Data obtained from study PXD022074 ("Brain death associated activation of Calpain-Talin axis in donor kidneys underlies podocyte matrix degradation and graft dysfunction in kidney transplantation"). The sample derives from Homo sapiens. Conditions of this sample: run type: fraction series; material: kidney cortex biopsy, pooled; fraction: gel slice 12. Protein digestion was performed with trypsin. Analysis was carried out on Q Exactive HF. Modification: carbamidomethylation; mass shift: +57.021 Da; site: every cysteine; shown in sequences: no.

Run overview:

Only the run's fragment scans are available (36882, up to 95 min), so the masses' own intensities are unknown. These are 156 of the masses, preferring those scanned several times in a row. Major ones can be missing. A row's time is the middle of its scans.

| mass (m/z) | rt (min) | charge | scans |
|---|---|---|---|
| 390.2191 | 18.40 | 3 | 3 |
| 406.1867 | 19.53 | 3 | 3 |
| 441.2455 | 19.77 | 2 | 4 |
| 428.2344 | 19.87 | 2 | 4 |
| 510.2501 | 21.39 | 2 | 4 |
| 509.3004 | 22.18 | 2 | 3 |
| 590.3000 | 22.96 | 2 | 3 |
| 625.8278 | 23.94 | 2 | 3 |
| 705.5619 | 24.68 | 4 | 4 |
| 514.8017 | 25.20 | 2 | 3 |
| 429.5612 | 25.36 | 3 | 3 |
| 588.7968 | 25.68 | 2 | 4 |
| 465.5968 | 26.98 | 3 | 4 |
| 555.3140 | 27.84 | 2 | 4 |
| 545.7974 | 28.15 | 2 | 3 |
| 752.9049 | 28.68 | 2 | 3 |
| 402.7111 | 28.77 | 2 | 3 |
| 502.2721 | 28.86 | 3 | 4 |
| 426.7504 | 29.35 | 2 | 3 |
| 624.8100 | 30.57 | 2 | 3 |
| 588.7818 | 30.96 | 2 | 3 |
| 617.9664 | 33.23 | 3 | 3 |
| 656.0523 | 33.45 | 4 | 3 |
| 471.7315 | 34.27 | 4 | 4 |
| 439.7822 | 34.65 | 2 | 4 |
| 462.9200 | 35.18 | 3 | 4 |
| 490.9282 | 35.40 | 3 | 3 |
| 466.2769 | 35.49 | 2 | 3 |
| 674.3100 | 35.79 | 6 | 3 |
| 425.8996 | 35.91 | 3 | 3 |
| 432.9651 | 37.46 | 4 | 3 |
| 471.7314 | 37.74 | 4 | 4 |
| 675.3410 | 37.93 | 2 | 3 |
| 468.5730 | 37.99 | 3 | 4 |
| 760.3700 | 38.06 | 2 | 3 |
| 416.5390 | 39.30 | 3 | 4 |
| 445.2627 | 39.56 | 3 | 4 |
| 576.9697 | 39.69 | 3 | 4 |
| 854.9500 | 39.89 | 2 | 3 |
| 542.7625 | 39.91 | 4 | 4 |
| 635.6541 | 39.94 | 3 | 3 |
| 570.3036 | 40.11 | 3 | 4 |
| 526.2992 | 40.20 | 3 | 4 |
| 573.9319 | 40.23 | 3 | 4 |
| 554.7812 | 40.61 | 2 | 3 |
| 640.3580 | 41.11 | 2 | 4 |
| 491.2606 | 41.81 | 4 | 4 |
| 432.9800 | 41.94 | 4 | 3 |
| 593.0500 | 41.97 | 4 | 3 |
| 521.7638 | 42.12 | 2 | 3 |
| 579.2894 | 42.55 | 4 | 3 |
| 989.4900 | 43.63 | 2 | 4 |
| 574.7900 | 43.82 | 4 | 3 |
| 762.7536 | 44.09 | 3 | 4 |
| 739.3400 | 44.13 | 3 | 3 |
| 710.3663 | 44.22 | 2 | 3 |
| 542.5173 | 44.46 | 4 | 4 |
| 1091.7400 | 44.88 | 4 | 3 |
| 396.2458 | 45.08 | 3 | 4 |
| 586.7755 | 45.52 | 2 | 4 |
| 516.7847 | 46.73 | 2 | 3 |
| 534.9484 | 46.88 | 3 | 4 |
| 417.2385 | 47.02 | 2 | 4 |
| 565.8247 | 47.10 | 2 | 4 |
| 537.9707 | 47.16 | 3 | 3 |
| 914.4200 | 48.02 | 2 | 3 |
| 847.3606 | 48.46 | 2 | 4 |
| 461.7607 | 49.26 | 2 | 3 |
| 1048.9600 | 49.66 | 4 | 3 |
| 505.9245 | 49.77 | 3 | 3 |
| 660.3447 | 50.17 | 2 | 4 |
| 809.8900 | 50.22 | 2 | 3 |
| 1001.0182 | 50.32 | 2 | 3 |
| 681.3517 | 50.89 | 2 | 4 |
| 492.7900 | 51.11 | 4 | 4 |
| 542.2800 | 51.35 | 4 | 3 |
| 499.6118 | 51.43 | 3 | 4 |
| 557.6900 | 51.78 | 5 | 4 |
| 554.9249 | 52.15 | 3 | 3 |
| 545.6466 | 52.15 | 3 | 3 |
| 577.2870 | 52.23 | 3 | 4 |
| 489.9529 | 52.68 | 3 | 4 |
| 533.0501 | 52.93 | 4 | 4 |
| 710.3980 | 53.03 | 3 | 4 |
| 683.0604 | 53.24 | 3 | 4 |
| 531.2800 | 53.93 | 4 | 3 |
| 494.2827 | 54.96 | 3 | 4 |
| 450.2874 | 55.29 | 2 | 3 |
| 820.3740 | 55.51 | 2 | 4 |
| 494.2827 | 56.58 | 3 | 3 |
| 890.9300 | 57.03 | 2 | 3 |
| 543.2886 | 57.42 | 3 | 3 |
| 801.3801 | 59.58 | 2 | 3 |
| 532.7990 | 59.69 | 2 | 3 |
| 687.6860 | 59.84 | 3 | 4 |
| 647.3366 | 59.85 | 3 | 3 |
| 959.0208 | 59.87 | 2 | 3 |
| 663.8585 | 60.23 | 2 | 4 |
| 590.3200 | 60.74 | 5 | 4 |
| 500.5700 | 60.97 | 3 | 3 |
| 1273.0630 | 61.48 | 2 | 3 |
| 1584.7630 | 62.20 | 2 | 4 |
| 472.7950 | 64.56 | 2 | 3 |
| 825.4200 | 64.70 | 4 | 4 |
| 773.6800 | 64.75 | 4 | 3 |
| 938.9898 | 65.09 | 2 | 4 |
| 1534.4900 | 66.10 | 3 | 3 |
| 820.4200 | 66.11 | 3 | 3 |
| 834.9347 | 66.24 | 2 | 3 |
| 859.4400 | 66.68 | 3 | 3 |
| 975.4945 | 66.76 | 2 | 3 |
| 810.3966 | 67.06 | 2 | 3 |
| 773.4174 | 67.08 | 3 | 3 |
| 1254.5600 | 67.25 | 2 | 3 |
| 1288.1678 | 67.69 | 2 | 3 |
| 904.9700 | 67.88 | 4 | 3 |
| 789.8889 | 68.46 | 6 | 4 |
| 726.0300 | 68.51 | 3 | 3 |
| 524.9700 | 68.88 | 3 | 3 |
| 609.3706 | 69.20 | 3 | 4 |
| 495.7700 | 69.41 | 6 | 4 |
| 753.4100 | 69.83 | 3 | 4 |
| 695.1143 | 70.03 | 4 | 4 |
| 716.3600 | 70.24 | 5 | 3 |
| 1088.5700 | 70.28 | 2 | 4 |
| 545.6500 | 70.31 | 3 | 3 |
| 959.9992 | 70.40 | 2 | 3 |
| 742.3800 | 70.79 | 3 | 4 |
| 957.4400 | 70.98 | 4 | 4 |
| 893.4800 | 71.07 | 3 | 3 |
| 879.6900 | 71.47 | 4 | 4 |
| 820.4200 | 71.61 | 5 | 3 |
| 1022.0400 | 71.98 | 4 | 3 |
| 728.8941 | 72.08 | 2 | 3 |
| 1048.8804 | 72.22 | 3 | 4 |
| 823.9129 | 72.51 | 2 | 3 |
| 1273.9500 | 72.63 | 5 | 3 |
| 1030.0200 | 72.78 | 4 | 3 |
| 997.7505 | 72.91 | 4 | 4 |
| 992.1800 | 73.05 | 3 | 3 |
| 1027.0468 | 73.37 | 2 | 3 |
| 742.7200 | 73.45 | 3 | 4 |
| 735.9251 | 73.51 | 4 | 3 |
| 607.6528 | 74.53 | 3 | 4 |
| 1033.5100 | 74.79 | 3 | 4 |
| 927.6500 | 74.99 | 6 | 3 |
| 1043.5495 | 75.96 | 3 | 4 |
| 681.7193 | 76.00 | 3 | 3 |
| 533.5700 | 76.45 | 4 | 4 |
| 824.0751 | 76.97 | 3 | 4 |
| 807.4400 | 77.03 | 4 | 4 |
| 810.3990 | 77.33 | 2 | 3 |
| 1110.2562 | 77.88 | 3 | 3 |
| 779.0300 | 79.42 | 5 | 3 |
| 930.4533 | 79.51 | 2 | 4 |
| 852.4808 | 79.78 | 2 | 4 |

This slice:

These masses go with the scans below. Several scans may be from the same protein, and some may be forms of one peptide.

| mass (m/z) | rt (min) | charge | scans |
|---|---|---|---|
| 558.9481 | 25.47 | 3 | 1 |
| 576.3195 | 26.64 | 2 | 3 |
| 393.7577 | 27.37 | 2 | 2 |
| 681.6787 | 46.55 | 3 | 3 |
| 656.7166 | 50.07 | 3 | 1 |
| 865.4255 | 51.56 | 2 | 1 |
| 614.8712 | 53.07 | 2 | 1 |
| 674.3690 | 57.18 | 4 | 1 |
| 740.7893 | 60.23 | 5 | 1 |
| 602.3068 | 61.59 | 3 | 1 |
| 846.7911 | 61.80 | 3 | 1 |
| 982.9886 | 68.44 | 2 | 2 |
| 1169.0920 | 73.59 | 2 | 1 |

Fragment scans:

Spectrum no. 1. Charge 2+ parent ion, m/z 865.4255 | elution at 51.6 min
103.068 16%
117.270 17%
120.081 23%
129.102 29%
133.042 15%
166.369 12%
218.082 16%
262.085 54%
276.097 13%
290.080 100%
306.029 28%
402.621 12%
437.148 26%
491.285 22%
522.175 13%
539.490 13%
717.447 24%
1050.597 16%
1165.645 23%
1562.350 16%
Peak identities: 491.29 = y4 | 717.45 = y6 +LL | 1165.65 = y10 | 290.08 = b2 +CE | 437.15 = b3 +F | 129.10 = y1-H2O | 133.04 = a1 | 262.09 = a2 | 120.08 = Imm-F
Proposed sequence: CEFQDAYVLLSEKK
Match confidence: 90%
Runners-up: n/a
Protein: 60 kDa heat shock protein, mitochondrial (HSPD1, P10809)

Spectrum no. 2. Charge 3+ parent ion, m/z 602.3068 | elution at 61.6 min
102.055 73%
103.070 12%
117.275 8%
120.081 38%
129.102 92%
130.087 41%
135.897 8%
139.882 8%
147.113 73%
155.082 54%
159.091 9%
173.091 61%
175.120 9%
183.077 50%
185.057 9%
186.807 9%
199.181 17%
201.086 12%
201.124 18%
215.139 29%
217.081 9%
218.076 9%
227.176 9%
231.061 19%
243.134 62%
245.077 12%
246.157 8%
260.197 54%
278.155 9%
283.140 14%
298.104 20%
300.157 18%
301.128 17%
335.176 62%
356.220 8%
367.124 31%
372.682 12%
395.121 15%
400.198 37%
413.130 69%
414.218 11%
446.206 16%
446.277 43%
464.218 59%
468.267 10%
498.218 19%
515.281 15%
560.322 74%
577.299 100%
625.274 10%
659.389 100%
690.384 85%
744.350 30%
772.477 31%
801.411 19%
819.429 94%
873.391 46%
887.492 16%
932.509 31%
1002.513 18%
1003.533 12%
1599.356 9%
Peak identities: 147.11 = y1 +K | 278.16 = y2 +M | 335.18 = y3 +G | 464.22 = y4 +E | 577.30 = y5 +I | 690.38 = y6 +I | 819.43 = y7 +E | 932.51 = y8 +L | 515.28 = b5 | 744.35 = b7 +ND | 372.68 = b7++ | 873.39 = b8 +E | 129.10 = y1-H2O | 130.09 = y1-NH3 | 446.21 = y4-H2O | 801.41 = y7-H2O | 283.14 = b3-H2O | 300.16 = internal IEG | 356.22 = internal LEI | 102.06 = Imm-E
Proposed sequence: DGKTLNDELEIIEGMK
Match confidence: 99%
Runners-up: n/a
Protein: 60 kDa heat shock protein, mitochondrial (HSPD1, P10809)

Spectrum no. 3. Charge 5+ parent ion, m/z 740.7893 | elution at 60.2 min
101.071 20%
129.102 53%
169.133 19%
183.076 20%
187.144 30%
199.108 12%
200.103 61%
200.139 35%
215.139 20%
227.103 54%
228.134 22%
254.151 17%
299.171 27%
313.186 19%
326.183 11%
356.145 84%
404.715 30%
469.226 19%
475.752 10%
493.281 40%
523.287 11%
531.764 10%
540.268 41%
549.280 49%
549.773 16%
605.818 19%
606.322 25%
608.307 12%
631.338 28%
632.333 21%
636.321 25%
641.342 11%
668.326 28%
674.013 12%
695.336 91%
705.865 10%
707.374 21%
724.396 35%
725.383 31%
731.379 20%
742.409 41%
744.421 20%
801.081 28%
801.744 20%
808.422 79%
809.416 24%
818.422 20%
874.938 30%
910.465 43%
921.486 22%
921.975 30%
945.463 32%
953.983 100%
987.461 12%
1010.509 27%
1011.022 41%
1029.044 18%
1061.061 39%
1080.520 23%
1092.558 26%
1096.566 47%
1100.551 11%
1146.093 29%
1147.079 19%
Peak identities: 493.28 = y4 | 608.31 = y5 +D | 695.34 = y6 +S | 808.42 = y7 +I | 404.72 = y7++ | 1092.56 = y10 +GNI | 874.94 = y16++ | 910.47 = y17++ +A | 953.98 = y18++ +S | 636.32 = y18+++ | 1010.51 = y19++ +I | 674.01 = y19+++ | 1061.06 = y20++ +T | 1096.57 = y21++ +A | 731.38 = y21+++ | 1146.09 = y22++ +V | 742.41 = b7 | 549.28 = b10++ +PEE | 605.82 = b11++ +I | 641.34 = b12++ +A | 129.10 = y1-H2O | 631.34 = y6-CH4SO | 744.42 = y7-CH4SO | 809.42 = y15-NH3++ | 921.98 = y18-CH4SO++ | 945.46 = y18-NH3++ | 1029.04 = y20-CH4SO++ | 326.18 = b3-H2O | 523.29 = b5-NH3 | 724.40 = b7-H2O | 725.38 = b7-NH3 | 475.75 = b9-H2O++ | 1080.52 = b10-NH3 | 540.27 = b10-H2O++ | 632.33 = b12-H2O++ | 101.07 = a1 | 187.14 = internal TI-CO | 199.11 = internal TP | 200.10 = internal AQ | 200.14 = internal QV-CO | 215.14 = internal TI | 227.10 = internal PE | 228.13 = internal QV | 299.17 = internal AQV | 313.19 = internal SKP | 356.15 = internal PEE | 469.23 = internal PEEI | 668.33 = internal PEEIAQ | 606.32 = b11++ isotope
Proposed sequence: QSKPVTTPEEIAQVATISANGDKEIGNIISDAM(+15.99)KK
Match confidence: 90%
Runners-up: n/a
Protein: 60 kDa heat shock protein, mitochondrial (HSPD1, P10809)

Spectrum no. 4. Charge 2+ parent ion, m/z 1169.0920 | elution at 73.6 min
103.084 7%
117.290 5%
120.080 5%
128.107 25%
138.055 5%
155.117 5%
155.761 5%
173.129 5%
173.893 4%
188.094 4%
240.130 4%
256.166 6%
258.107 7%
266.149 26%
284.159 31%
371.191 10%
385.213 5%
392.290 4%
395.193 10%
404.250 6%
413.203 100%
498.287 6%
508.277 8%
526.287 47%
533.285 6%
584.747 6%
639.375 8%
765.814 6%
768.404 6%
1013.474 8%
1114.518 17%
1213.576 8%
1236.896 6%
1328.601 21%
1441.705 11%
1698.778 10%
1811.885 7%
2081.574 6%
Peak identities: 404.25 = y3 +KEK | 533.29 = y4 +E | 1013.47 = y8 | 1114.52 = y9 +T | 1213.58 = y10 +V | 1328.60 = y11 +D | 1441.71 = y12 +L | 1698.78 = y14 +EQ | 1811.89 = y15 +I | 284.16 = b2 +(+42.01)-IQ | 413.20 = b3 +E | 526.29 = b4 +I | 639.38 = b5 +I | 768.40 = b6 +E | 266.15 = b2-H2O | 395.19 = b3-H2O | 508.28 = b4-H2O | 128.11 = a1 | 256.17 = a2 | 385.21 = a3 | 498.29 = a4 | 258.11 = internal QE | 371.19 = internal QEI
Proposed sequence: (+42.01)-IQEIIEQLDVTTSEYEKEK
Match confidence: 90%
Runners-up: n/a
Protein: 60 kDa heat shock protein, mitochondrial (HSPD1, P10809)

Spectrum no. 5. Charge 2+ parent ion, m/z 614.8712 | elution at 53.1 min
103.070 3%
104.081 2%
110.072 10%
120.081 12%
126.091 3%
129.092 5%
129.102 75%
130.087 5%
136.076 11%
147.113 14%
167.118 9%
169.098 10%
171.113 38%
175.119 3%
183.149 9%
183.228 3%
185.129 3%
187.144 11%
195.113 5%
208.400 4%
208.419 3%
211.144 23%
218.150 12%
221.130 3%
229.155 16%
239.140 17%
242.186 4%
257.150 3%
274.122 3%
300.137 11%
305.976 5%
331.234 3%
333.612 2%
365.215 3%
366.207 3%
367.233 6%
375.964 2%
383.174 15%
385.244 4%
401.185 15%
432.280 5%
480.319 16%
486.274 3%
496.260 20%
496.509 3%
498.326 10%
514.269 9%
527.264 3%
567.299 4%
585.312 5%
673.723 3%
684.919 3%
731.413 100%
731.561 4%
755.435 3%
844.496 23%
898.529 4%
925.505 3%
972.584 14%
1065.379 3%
Peak identities: 147.11 = y1 +K | 218.15 = y2 +A | 331.23 = y3 +I | 432.28 = y4 +T | 731.41 = y7 +PAM | 366.21 = y7++ | 844.50 = y8 +I | 972.58 = y9 +K | 257.15 = b2 +(+42.01)-TL | 385.24 = b3 +K | 498.33 = b4 +I | 129.10 = y1-H2O | 130.09 = y1-NH3 | 239.14 = b2-H2O | 367.23 = b3-H2O | 480.32 = b4-H2O | 229.16 = a2 | 169.10 = internal PA | 183.15 = internal IP-CO | 185.13 = internal IA | 211.14 = internal IP | 242.19 = internal LK | 300.14 = internal PAM | 401.19 = internal PAMT | 514.27 = internal PAMTI
Proposed sequence: (+42.01)-TLKIPAMTIAK
Match confidence: 90%
Runners-up: n/a
Protein: 60 kDa heat shock protein, mitochondrial (HSPD1, P10809)

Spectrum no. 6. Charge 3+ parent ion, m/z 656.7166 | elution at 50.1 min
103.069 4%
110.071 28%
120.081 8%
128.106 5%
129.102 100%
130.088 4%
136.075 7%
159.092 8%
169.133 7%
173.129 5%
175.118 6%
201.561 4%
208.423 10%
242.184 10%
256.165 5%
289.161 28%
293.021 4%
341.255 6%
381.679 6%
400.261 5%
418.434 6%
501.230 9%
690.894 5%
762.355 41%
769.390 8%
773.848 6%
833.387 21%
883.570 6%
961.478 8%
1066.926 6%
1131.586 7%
Peak identities: 175.12 = y1 +R | 289.16 = y2 +N | 762.36 = y7 | 381.68 = y7++ | 833.39 = y8 +A | 961.48 = y9 +K | 1131.59 = y11 +AV | 242.18 = b2 +LK | 341.26 = b3 +V | 120.08 = Imm-F
Proposed sequence: LKVGLQVVAVKAPGFGDNR
Match confidence: 90%
Runners-up: n/a
Protein: 60 kDa heat shock protein, mitochondrial (HSPD1, P10809)

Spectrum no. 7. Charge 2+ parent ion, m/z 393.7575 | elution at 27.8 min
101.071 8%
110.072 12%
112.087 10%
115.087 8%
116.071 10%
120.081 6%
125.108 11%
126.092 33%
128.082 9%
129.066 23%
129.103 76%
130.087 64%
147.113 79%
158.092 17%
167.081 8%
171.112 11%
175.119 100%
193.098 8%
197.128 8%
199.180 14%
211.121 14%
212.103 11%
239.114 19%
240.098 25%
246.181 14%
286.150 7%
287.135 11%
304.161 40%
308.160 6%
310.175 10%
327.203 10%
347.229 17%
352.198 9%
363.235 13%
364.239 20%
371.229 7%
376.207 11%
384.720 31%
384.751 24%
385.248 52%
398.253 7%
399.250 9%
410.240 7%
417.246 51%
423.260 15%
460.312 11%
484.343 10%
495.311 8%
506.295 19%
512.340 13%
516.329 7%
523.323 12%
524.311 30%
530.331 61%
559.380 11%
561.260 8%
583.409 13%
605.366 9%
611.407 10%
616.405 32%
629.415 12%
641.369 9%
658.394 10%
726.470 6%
Peak identities: 147.11 = y1 +K | 246.18 = y2 +V | 347.23 = y3 +T | 460.31 = y4 +I | 559.38 = y5 +V | 616.41 = y6 +G | 171.11 = b1 +(+42.01)-K | 327.20 = b3 +GV | 129.10 = y1-H2O | 130.09 = y1-NH3 | 310.18 = b3-NH3 | 423.26 = b4-NH3 | 523.32 = b5-H2O | 524.31 = b5-NH3 | 384.75 = p-H2O++ | 385.25 = p-NH3++ | 371.23 = internal GVIT
Proposed sequence: (+42.01)-KGVITVK
Match confidence: 90%
Runners-up: n/a
Protein: 60 kDa heat shock protein, mitochondrial (HSPD1, P10809)

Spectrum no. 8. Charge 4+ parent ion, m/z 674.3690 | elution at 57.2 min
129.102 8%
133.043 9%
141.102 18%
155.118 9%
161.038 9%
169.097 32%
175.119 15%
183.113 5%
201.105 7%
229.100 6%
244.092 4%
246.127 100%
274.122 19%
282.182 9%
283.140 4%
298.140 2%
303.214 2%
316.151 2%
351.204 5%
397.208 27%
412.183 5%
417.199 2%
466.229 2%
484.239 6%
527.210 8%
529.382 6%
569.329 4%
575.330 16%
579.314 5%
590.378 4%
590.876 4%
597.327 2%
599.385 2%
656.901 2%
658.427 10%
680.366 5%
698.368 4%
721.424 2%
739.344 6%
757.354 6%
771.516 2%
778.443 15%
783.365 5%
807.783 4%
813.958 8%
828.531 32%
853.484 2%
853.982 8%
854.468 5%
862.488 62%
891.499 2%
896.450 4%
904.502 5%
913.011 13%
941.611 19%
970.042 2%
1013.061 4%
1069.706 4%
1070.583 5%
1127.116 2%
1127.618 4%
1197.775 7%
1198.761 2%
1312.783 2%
Peak identities: 175.12 = y1 +R | 303.21 = y2 +K | 529.38 = y4 +II | 658.43 = y5 +E | 771.52 = y6 +I | 828.53 = y7 +G | 941.61 = y8 +I | 1069.71 = y9 +K | 1197.78 = y10 +Q | 599.39 = y10++ | 1312.78 = y11 +D | 656.90 = y11++ | 721.42 = y12++ +E | 778.44 = y13++ +N | 813.96 = y14++ +A | 862.49 = y15++ +P | 575.33 = y15+++ | 913.01 = y16++ +T | 1013.06 = y18++ +SL | 1070.58 = y19++ +D | 1127.12 = y20++ +L | 807.78 = y22+++ +PA | 274.12 = b2 +CI | 757.35 = b7 | 590.38 = y10-H2O++ | 590.88 = y10-NH3++ | 853.48 = y15-H2O++ | 853.98 = y15-NH3++ | 904.50 = y16-NH3++ | 739.34 = b7-H2O | 133.04 = a1 | 246.13 = a2 | 141.10 = internal PA-CO | 169.10 = internal PA | 244.09 = internal NE | 282.18 = internal IPA | 283.14 = internal PAN | 298.14 = internal LDS-H2O | 316.15 = internal LDS | 397.21 = internal PALD | 412.18 = internal PANE | 417.20 = internal DSLT | 484.24 = internal PALDS | 527.21 = internal PANED | 597.33 = internal PALDSL | 1127.62 = y20++ isotope
Proposed sequence: CIPALDSLTPANEDQKIGIEIIKR
Match confidence: 99%
Runners-up: n/a
Protein: 60 kDa heat shock protein, mitochondrial (HSPD1, P10809)

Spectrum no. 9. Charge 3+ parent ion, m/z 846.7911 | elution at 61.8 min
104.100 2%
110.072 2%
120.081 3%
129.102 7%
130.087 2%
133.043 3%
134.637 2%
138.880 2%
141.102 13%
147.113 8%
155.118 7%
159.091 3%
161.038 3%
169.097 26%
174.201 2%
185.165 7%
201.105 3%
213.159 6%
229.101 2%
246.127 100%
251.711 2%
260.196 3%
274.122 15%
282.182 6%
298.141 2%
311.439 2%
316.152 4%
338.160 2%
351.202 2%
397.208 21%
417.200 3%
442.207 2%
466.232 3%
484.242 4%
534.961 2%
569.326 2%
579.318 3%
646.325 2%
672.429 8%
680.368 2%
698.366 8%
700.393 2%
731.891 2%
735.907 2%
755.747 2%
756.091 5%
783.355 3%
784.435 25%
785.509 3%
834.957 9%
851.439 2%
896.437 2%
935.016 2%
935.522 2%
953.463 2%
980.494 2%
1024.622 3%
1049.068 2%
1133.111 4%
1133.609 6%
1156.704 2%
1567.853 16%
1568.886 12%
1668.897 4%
Compared with scan 8, this peptide measures about 156.10 Da lighter. Shared peaks include scan 8's b2. Moved by the same mass, divided by the ion's charge: scan 8's y2 to 147.11 (y1 here), y7 to 672.43 (y6 here), y8 to 785.51 (y7 here), y11 to 1156.70 (y10 here), y13++ to 700.39 (y12++ here).
Peak identities: 147.11 = y1 +K | 260.20 = y2 +I | 672.43 = y6 | 785.51 = y7 +I | 1156.70 = y10 +DQK | 700.39 = y12++ +NE | 735.91 = y13++ +A | 1567.85 = y14 +P | 784.44 = y14++ | 1668.90 = y15 +T | 834.96 = y15++ | 935.02 = y17++ +SL | 1049.07 = y19++ +LD | 1133.11 = y21++ +PA | 755.75 = y21+++ | 274.12 = b2 +CI | 442.21 = b4 +PA | 129.10 = y1-H2O | 130.09 = y1-NH3 | 1024.62 = y9-NH3 | 953.46 = b9-H2O | 133.04 = a1 | 246.13 = a2 | 141.10 = internal PA-CO | 169.10 = internal PA | 282.18 = internal IPA | 298.14 = internal LDS-H2O | 316.15 = internal LDS | 397.21 = internal PALD | 484.24 = internal PALDS | 935.52 = y17++ isotope | 1133.61 = y21++ isotope
Proposed sequence: CIPALDSLTPANEDQKIGIEIIK
Match confidence: 99%
Runners-up: n/a
Protein: 60 kDa heat shock protein, mitochondrial (HSPD1, P10809)

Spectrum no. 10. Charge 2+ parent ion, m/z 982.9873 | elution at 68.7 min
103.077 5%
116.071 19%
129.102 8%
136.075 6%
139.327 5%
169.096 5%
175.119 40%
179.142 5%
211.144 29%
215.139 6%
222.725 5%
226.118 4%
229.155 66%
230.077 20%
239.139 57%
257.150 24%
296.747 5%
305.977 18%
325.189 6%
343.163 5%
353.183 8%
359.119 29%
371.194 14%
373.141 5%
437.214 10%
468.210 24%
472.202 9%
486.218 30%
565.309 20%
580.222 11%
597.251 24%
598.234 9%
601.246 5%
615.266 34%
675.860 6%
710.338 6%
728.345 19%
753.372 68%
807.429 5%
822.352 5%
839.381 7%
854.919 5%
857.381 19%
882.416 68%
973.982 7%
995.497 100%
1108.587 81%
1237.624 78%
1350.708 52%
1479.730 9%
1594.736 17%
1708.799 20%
Peak identities: 175.12 = y1 +R | 437.21 = y3 +FD | 565.31 = y4 +K | 753.37 = y6 +GM | 882.42 = y7 +E | 995.50 = y8 +I | 1108.59 = y9 +I | 1237.62 = y10 +E | 1350.71 = y11 +L | 675.86 = y11++ | 1479.73 = y12 +E | 1708.80 = y14 +ND | 854.92 = y14++ | 257.15 = b2 +(+42.01)-TL | 371.19 = b3 +N | 486.22 = b4 +D | 615.27 = b5 +E | 728.35 = b6 +L | 857.38 = b7 +E | 239.14 = b2-H2O | 353.18 = b3-H2O | 468.21 = b4-H2O | 597.25 = b5-H2O | 598.23 = b5-NH3 | 710.34 = b6-H2O | 839.38 = b7-H2O | 116.07 = a1 | 229.16 = a2 | 973.98 = p-H2O++ | 230.08 = internal ND | 343.16 = internal LND | 359.12 = internal NDE | 472.20 = internal LNDE
Proposed sequence: (+42.01)-TLNDELEIIEGMKFDR
Match confidence: 80%
Runners-up: n/a
Protein: 60 kDa heat shock protein, mitochondrial (HSPD1, P10809), if the peptide is right

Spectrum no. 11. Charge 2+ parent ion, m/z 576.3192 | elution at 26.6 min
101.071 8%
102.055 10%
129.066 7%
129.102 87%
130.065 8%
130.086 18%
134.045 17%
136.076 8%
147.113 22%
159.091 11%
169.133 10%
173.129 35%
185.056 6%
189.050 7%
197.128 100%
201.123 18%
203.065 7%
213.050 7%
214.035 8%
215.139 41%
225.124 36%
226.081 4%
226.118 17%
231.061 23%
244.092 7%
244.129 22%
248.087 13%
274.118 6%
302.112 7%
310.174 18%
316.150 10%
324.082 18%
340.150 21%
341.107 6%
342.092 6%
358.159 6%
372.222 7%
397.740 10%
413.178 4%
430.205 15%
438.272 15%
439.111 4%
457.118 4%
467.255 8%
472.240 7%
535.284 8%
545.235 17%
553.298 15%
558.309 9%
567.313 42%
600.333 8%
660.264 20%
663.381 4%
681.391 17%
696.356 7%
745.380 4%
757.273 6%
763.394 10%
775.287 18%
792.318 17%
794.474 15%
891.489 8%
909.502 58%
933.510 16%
Peak identities: 147.11 = y1 +K | 310.17 = y2 +Y | 438.27 = y3 +K | 553.30 = y4 +D | 681.39 = y5 +K | 794.47 = y6 +L | 397.74 = y6++ | 909.50 = y7 +D | 358.16 = b3 +(+42.01)-SID | 129.10 = y1-H2O | 130.09 = y1-NH3 | 535.28 = y4-H2O | 663.38 = y5-H2O | 891.49 = y7-H2O | 225.12 = b2-H2O | 340.15 = b3-H2O | 696.36 = b6-H2O | 102.06 = a1 | 215.14 = a2 | 567.31 = p-H2O++ | 372.22 = internal KDK | 472.24 = internal DLKD | 136.08 = Imm-Y
Proposed sequence: (+42.01)-SIDLKDKYK
Match confidence: 90%
Runners-up: n/a
Protein: 60 kDa heat shock protein, mitochondrial (HSPD1, P10809)

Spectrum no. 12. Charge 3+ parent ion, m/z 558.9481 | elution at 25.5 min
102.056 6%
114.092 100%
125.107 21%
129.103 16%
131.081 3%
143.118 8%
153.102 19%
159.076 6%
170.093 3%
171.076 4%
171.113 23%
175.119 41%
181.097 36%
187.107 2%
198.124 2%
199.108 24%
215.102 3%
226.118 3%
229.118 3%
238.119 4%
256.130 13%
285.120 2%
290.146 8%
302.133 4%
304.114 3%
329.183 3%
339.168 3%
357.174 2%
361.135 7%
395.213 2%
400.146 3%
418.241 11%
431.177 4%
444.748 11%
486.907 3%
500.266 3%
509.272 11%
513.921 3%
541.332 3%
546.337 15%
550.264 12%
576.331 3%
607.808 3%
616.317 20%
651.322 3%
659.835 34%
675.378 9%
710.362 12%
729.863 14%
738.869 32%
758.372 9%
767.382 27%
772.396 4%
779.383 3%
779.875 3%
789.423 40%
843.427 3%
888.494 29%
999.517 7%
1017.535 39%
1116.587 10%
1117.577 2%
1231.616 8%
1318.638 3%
Peak identities: 175.12 = y1 +R | 290.15 = y2 +D | 418.24 = y3 +K | 546.34 = y4 +K | 675.38 = y5 +E | 789.42 = y6 +N | 395.21 = y6++ | 888.49 = y7 +V | 444.75 = y7++ | 1017.54 = y8 +E | 509.27 = y8++ | 1231.62 = y10 +DV | 616.32 = y10++ | 659.84 = y11++ +S | 710.36 = y12++ +T | 738.87 = y13++ +G | 767.38 = y14++ +G | 199.11 = b2 +(+42.01)-VG | 256.13 = b3 +G | 357.17 = b4 +T | 329.18 = y5-H2O++ | 772.40 = y6-NH3 | 999.52 = y8-H2O | 500.27 = y8-H2O++ | 607.81 = y10-NH3++ | 651.32 = y11-NH3++ | 729.86 = y13-H2O++ | 758.37 = y14-H2O++ | 181.10 = b2-H2O | 238.12 = b3-H2O | 339.17 = b4-H2O | 114.09 = a1 | 171.11 = a2 | 131.08 = internal GT-CO | 159.08 = internal GT | 187.11 = internal DV-CO | 215.10 = internal DV | 229.12 = internal VE | 302.13 = internal SDV | 304.11 = internal TSD | 361.14 = internal GTSD | 431.18 = internal SDVE | 102.06 = Imm-E
Proposed sequence: (+42.01)-VGGTSDVEVNEKKDR
Match confidence: 85%
Runners-up: n/a
Protein: 60 kDa heat shock protein, mitochondrial (HSPD1, P10809)

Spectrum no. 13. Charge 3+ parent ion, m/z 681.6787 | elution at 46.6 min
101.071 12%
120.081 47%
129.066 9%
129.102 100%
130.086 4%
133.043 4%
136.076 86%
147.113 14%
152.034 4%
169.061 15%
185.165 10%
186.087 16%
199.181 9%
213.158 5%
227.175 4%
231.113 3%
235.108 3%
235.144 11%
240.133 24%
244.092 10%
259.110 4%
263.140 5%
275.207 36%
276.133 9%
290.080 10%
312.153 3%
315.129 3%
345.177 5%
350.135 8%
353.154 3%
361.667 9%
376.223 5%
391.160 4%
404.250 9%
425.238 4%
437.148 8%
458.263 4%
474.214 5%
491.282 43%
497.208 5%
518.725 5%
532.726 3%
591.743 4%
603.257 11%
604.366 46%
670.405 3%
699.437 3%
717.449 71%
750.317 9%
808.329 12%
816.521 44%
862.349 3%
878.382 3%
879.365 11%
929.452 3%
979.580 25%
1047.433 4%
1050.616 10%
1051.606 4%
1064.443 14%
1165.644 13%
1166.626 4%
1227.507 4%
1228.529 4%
Relative to scan 1, the neutral mass is about 313.18 Da heavier. The peaks in common include scan 1's y4, y6 and y10. Moved by the same mass: that scan's b2 to 603.26 (b5 here), b3 to 750.32 (b6 here).
Peak identities: 147.11 = y1 +K | 275.21 = y2 +K | 404.25 = y3 +E | 491.28 = y4 +S | 604.37 = y5 +L | 717.45 = y6 +L | 816.52 = y7 +V | 979.58 = y8 +Y | 1050.62 = y9 +A | 1165.64 = y10 +D | 186.09 = b2 +GQ | 474.21 = b4 +KC | 603.26 = b5 +E | 750.32 = b6 +F | 878.38 = b7 +Q | 497.21 = b8++ +D | 1064.44 = b9 +A | 532.73 = b9++ | 1227.51 = b10 +Y | 129.10 = y1-H2O | 130.09 = y1-NH3 | 699.44 = y6-H2O | 169.06 = b2-NH3 | 185.17 = internal VL-CO | 199.18 = internal LL-CO | 213.16 = internal VL | 227.18 = internal LL | 235.11 = internal AY | 235.14 = internal YV-CO | 244.09 = internal QD | 263.14 = internal YV | 276.13 = internal FQ | 290.08 = internal CE | 315.13 = internal QDA | 345.18 = internal SEK | 350.14 = internal DAY | 376.22 = internal YVL | 391.16 = internal FQD | 437.15 = internal CEF | 458.26 = internal LSEK | 101.07 = Imm-Q | 120.08 = Imm-F | 133.04 = Imm-C(cam) | 136.08 = Imm-Y
Proposed sequence: GQKCEFQDAYVLLSEKK
Match confidence: 99%
Runners-up: n/a
Protein: 60 kDa heat shock protein, mitochondrial (HSPD1, P10809)

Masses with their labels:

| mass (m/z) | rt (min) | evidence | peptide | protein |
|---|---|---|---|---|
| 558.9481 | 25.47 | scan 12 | (+42.01)-VGGTSDVEVNEKKDR | HSPD1 |
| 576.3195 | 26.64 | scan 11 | (+42.01)-SIDLKDKYK | HSPD1 |
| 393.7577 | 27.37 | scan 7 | (+42.01)-KGVITVK | HSPD1 |
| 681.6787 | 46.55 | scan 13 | GQKCEFQDAYVLLSEKK | HSPD1 |
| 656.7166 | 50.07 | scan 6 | LKVGLQVVAVKAPGFGDNR | HSPD1 |
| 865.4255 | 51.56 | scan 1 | CEFQDAYVLLSEKK | HSPD1 |
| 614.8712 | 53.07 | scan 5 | (+42.01)-TLKIPAMTIAK | HSPD1 |
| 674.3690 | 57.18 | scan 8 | CIPALDSLTPANEDQKIGIEIIKR | HSPD1 |
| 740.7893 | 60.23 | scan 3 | QSKPVTTPEEIAQVATISANGDKEIGNIISDAM(+15.99)KK | HSPD1 |
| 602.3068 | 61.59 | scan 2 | DGKTLNDELEIIEGMK | HSPD1 |
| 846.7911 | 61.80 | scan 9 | CIPALDSLTPANEDQKIGIEIIK | HSPD1 |
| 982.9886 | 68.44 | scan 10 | (+42.01)-TLNDELEIIEGMKFDR (uncertain) | HSPD1, if the peptide is right |
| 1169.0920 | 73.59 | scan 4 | (+42.01)-IQEIIEQLDVTTSEYEKEK | HSPD1 |

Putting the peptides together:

- Scans 1, 2, 3, 4, 5, 6, 7, 8, 9, 11, 12 and 13: 12 peptides of 60 kDa heat shock protein, mitochondrial (HSPD1, P10809). These scans cover residues 83-91, 158-192, 196-218, 234-250, 291-309, 371-389, 406-420 and 447-481 of its 573 residues. Scan 10 may belong here too.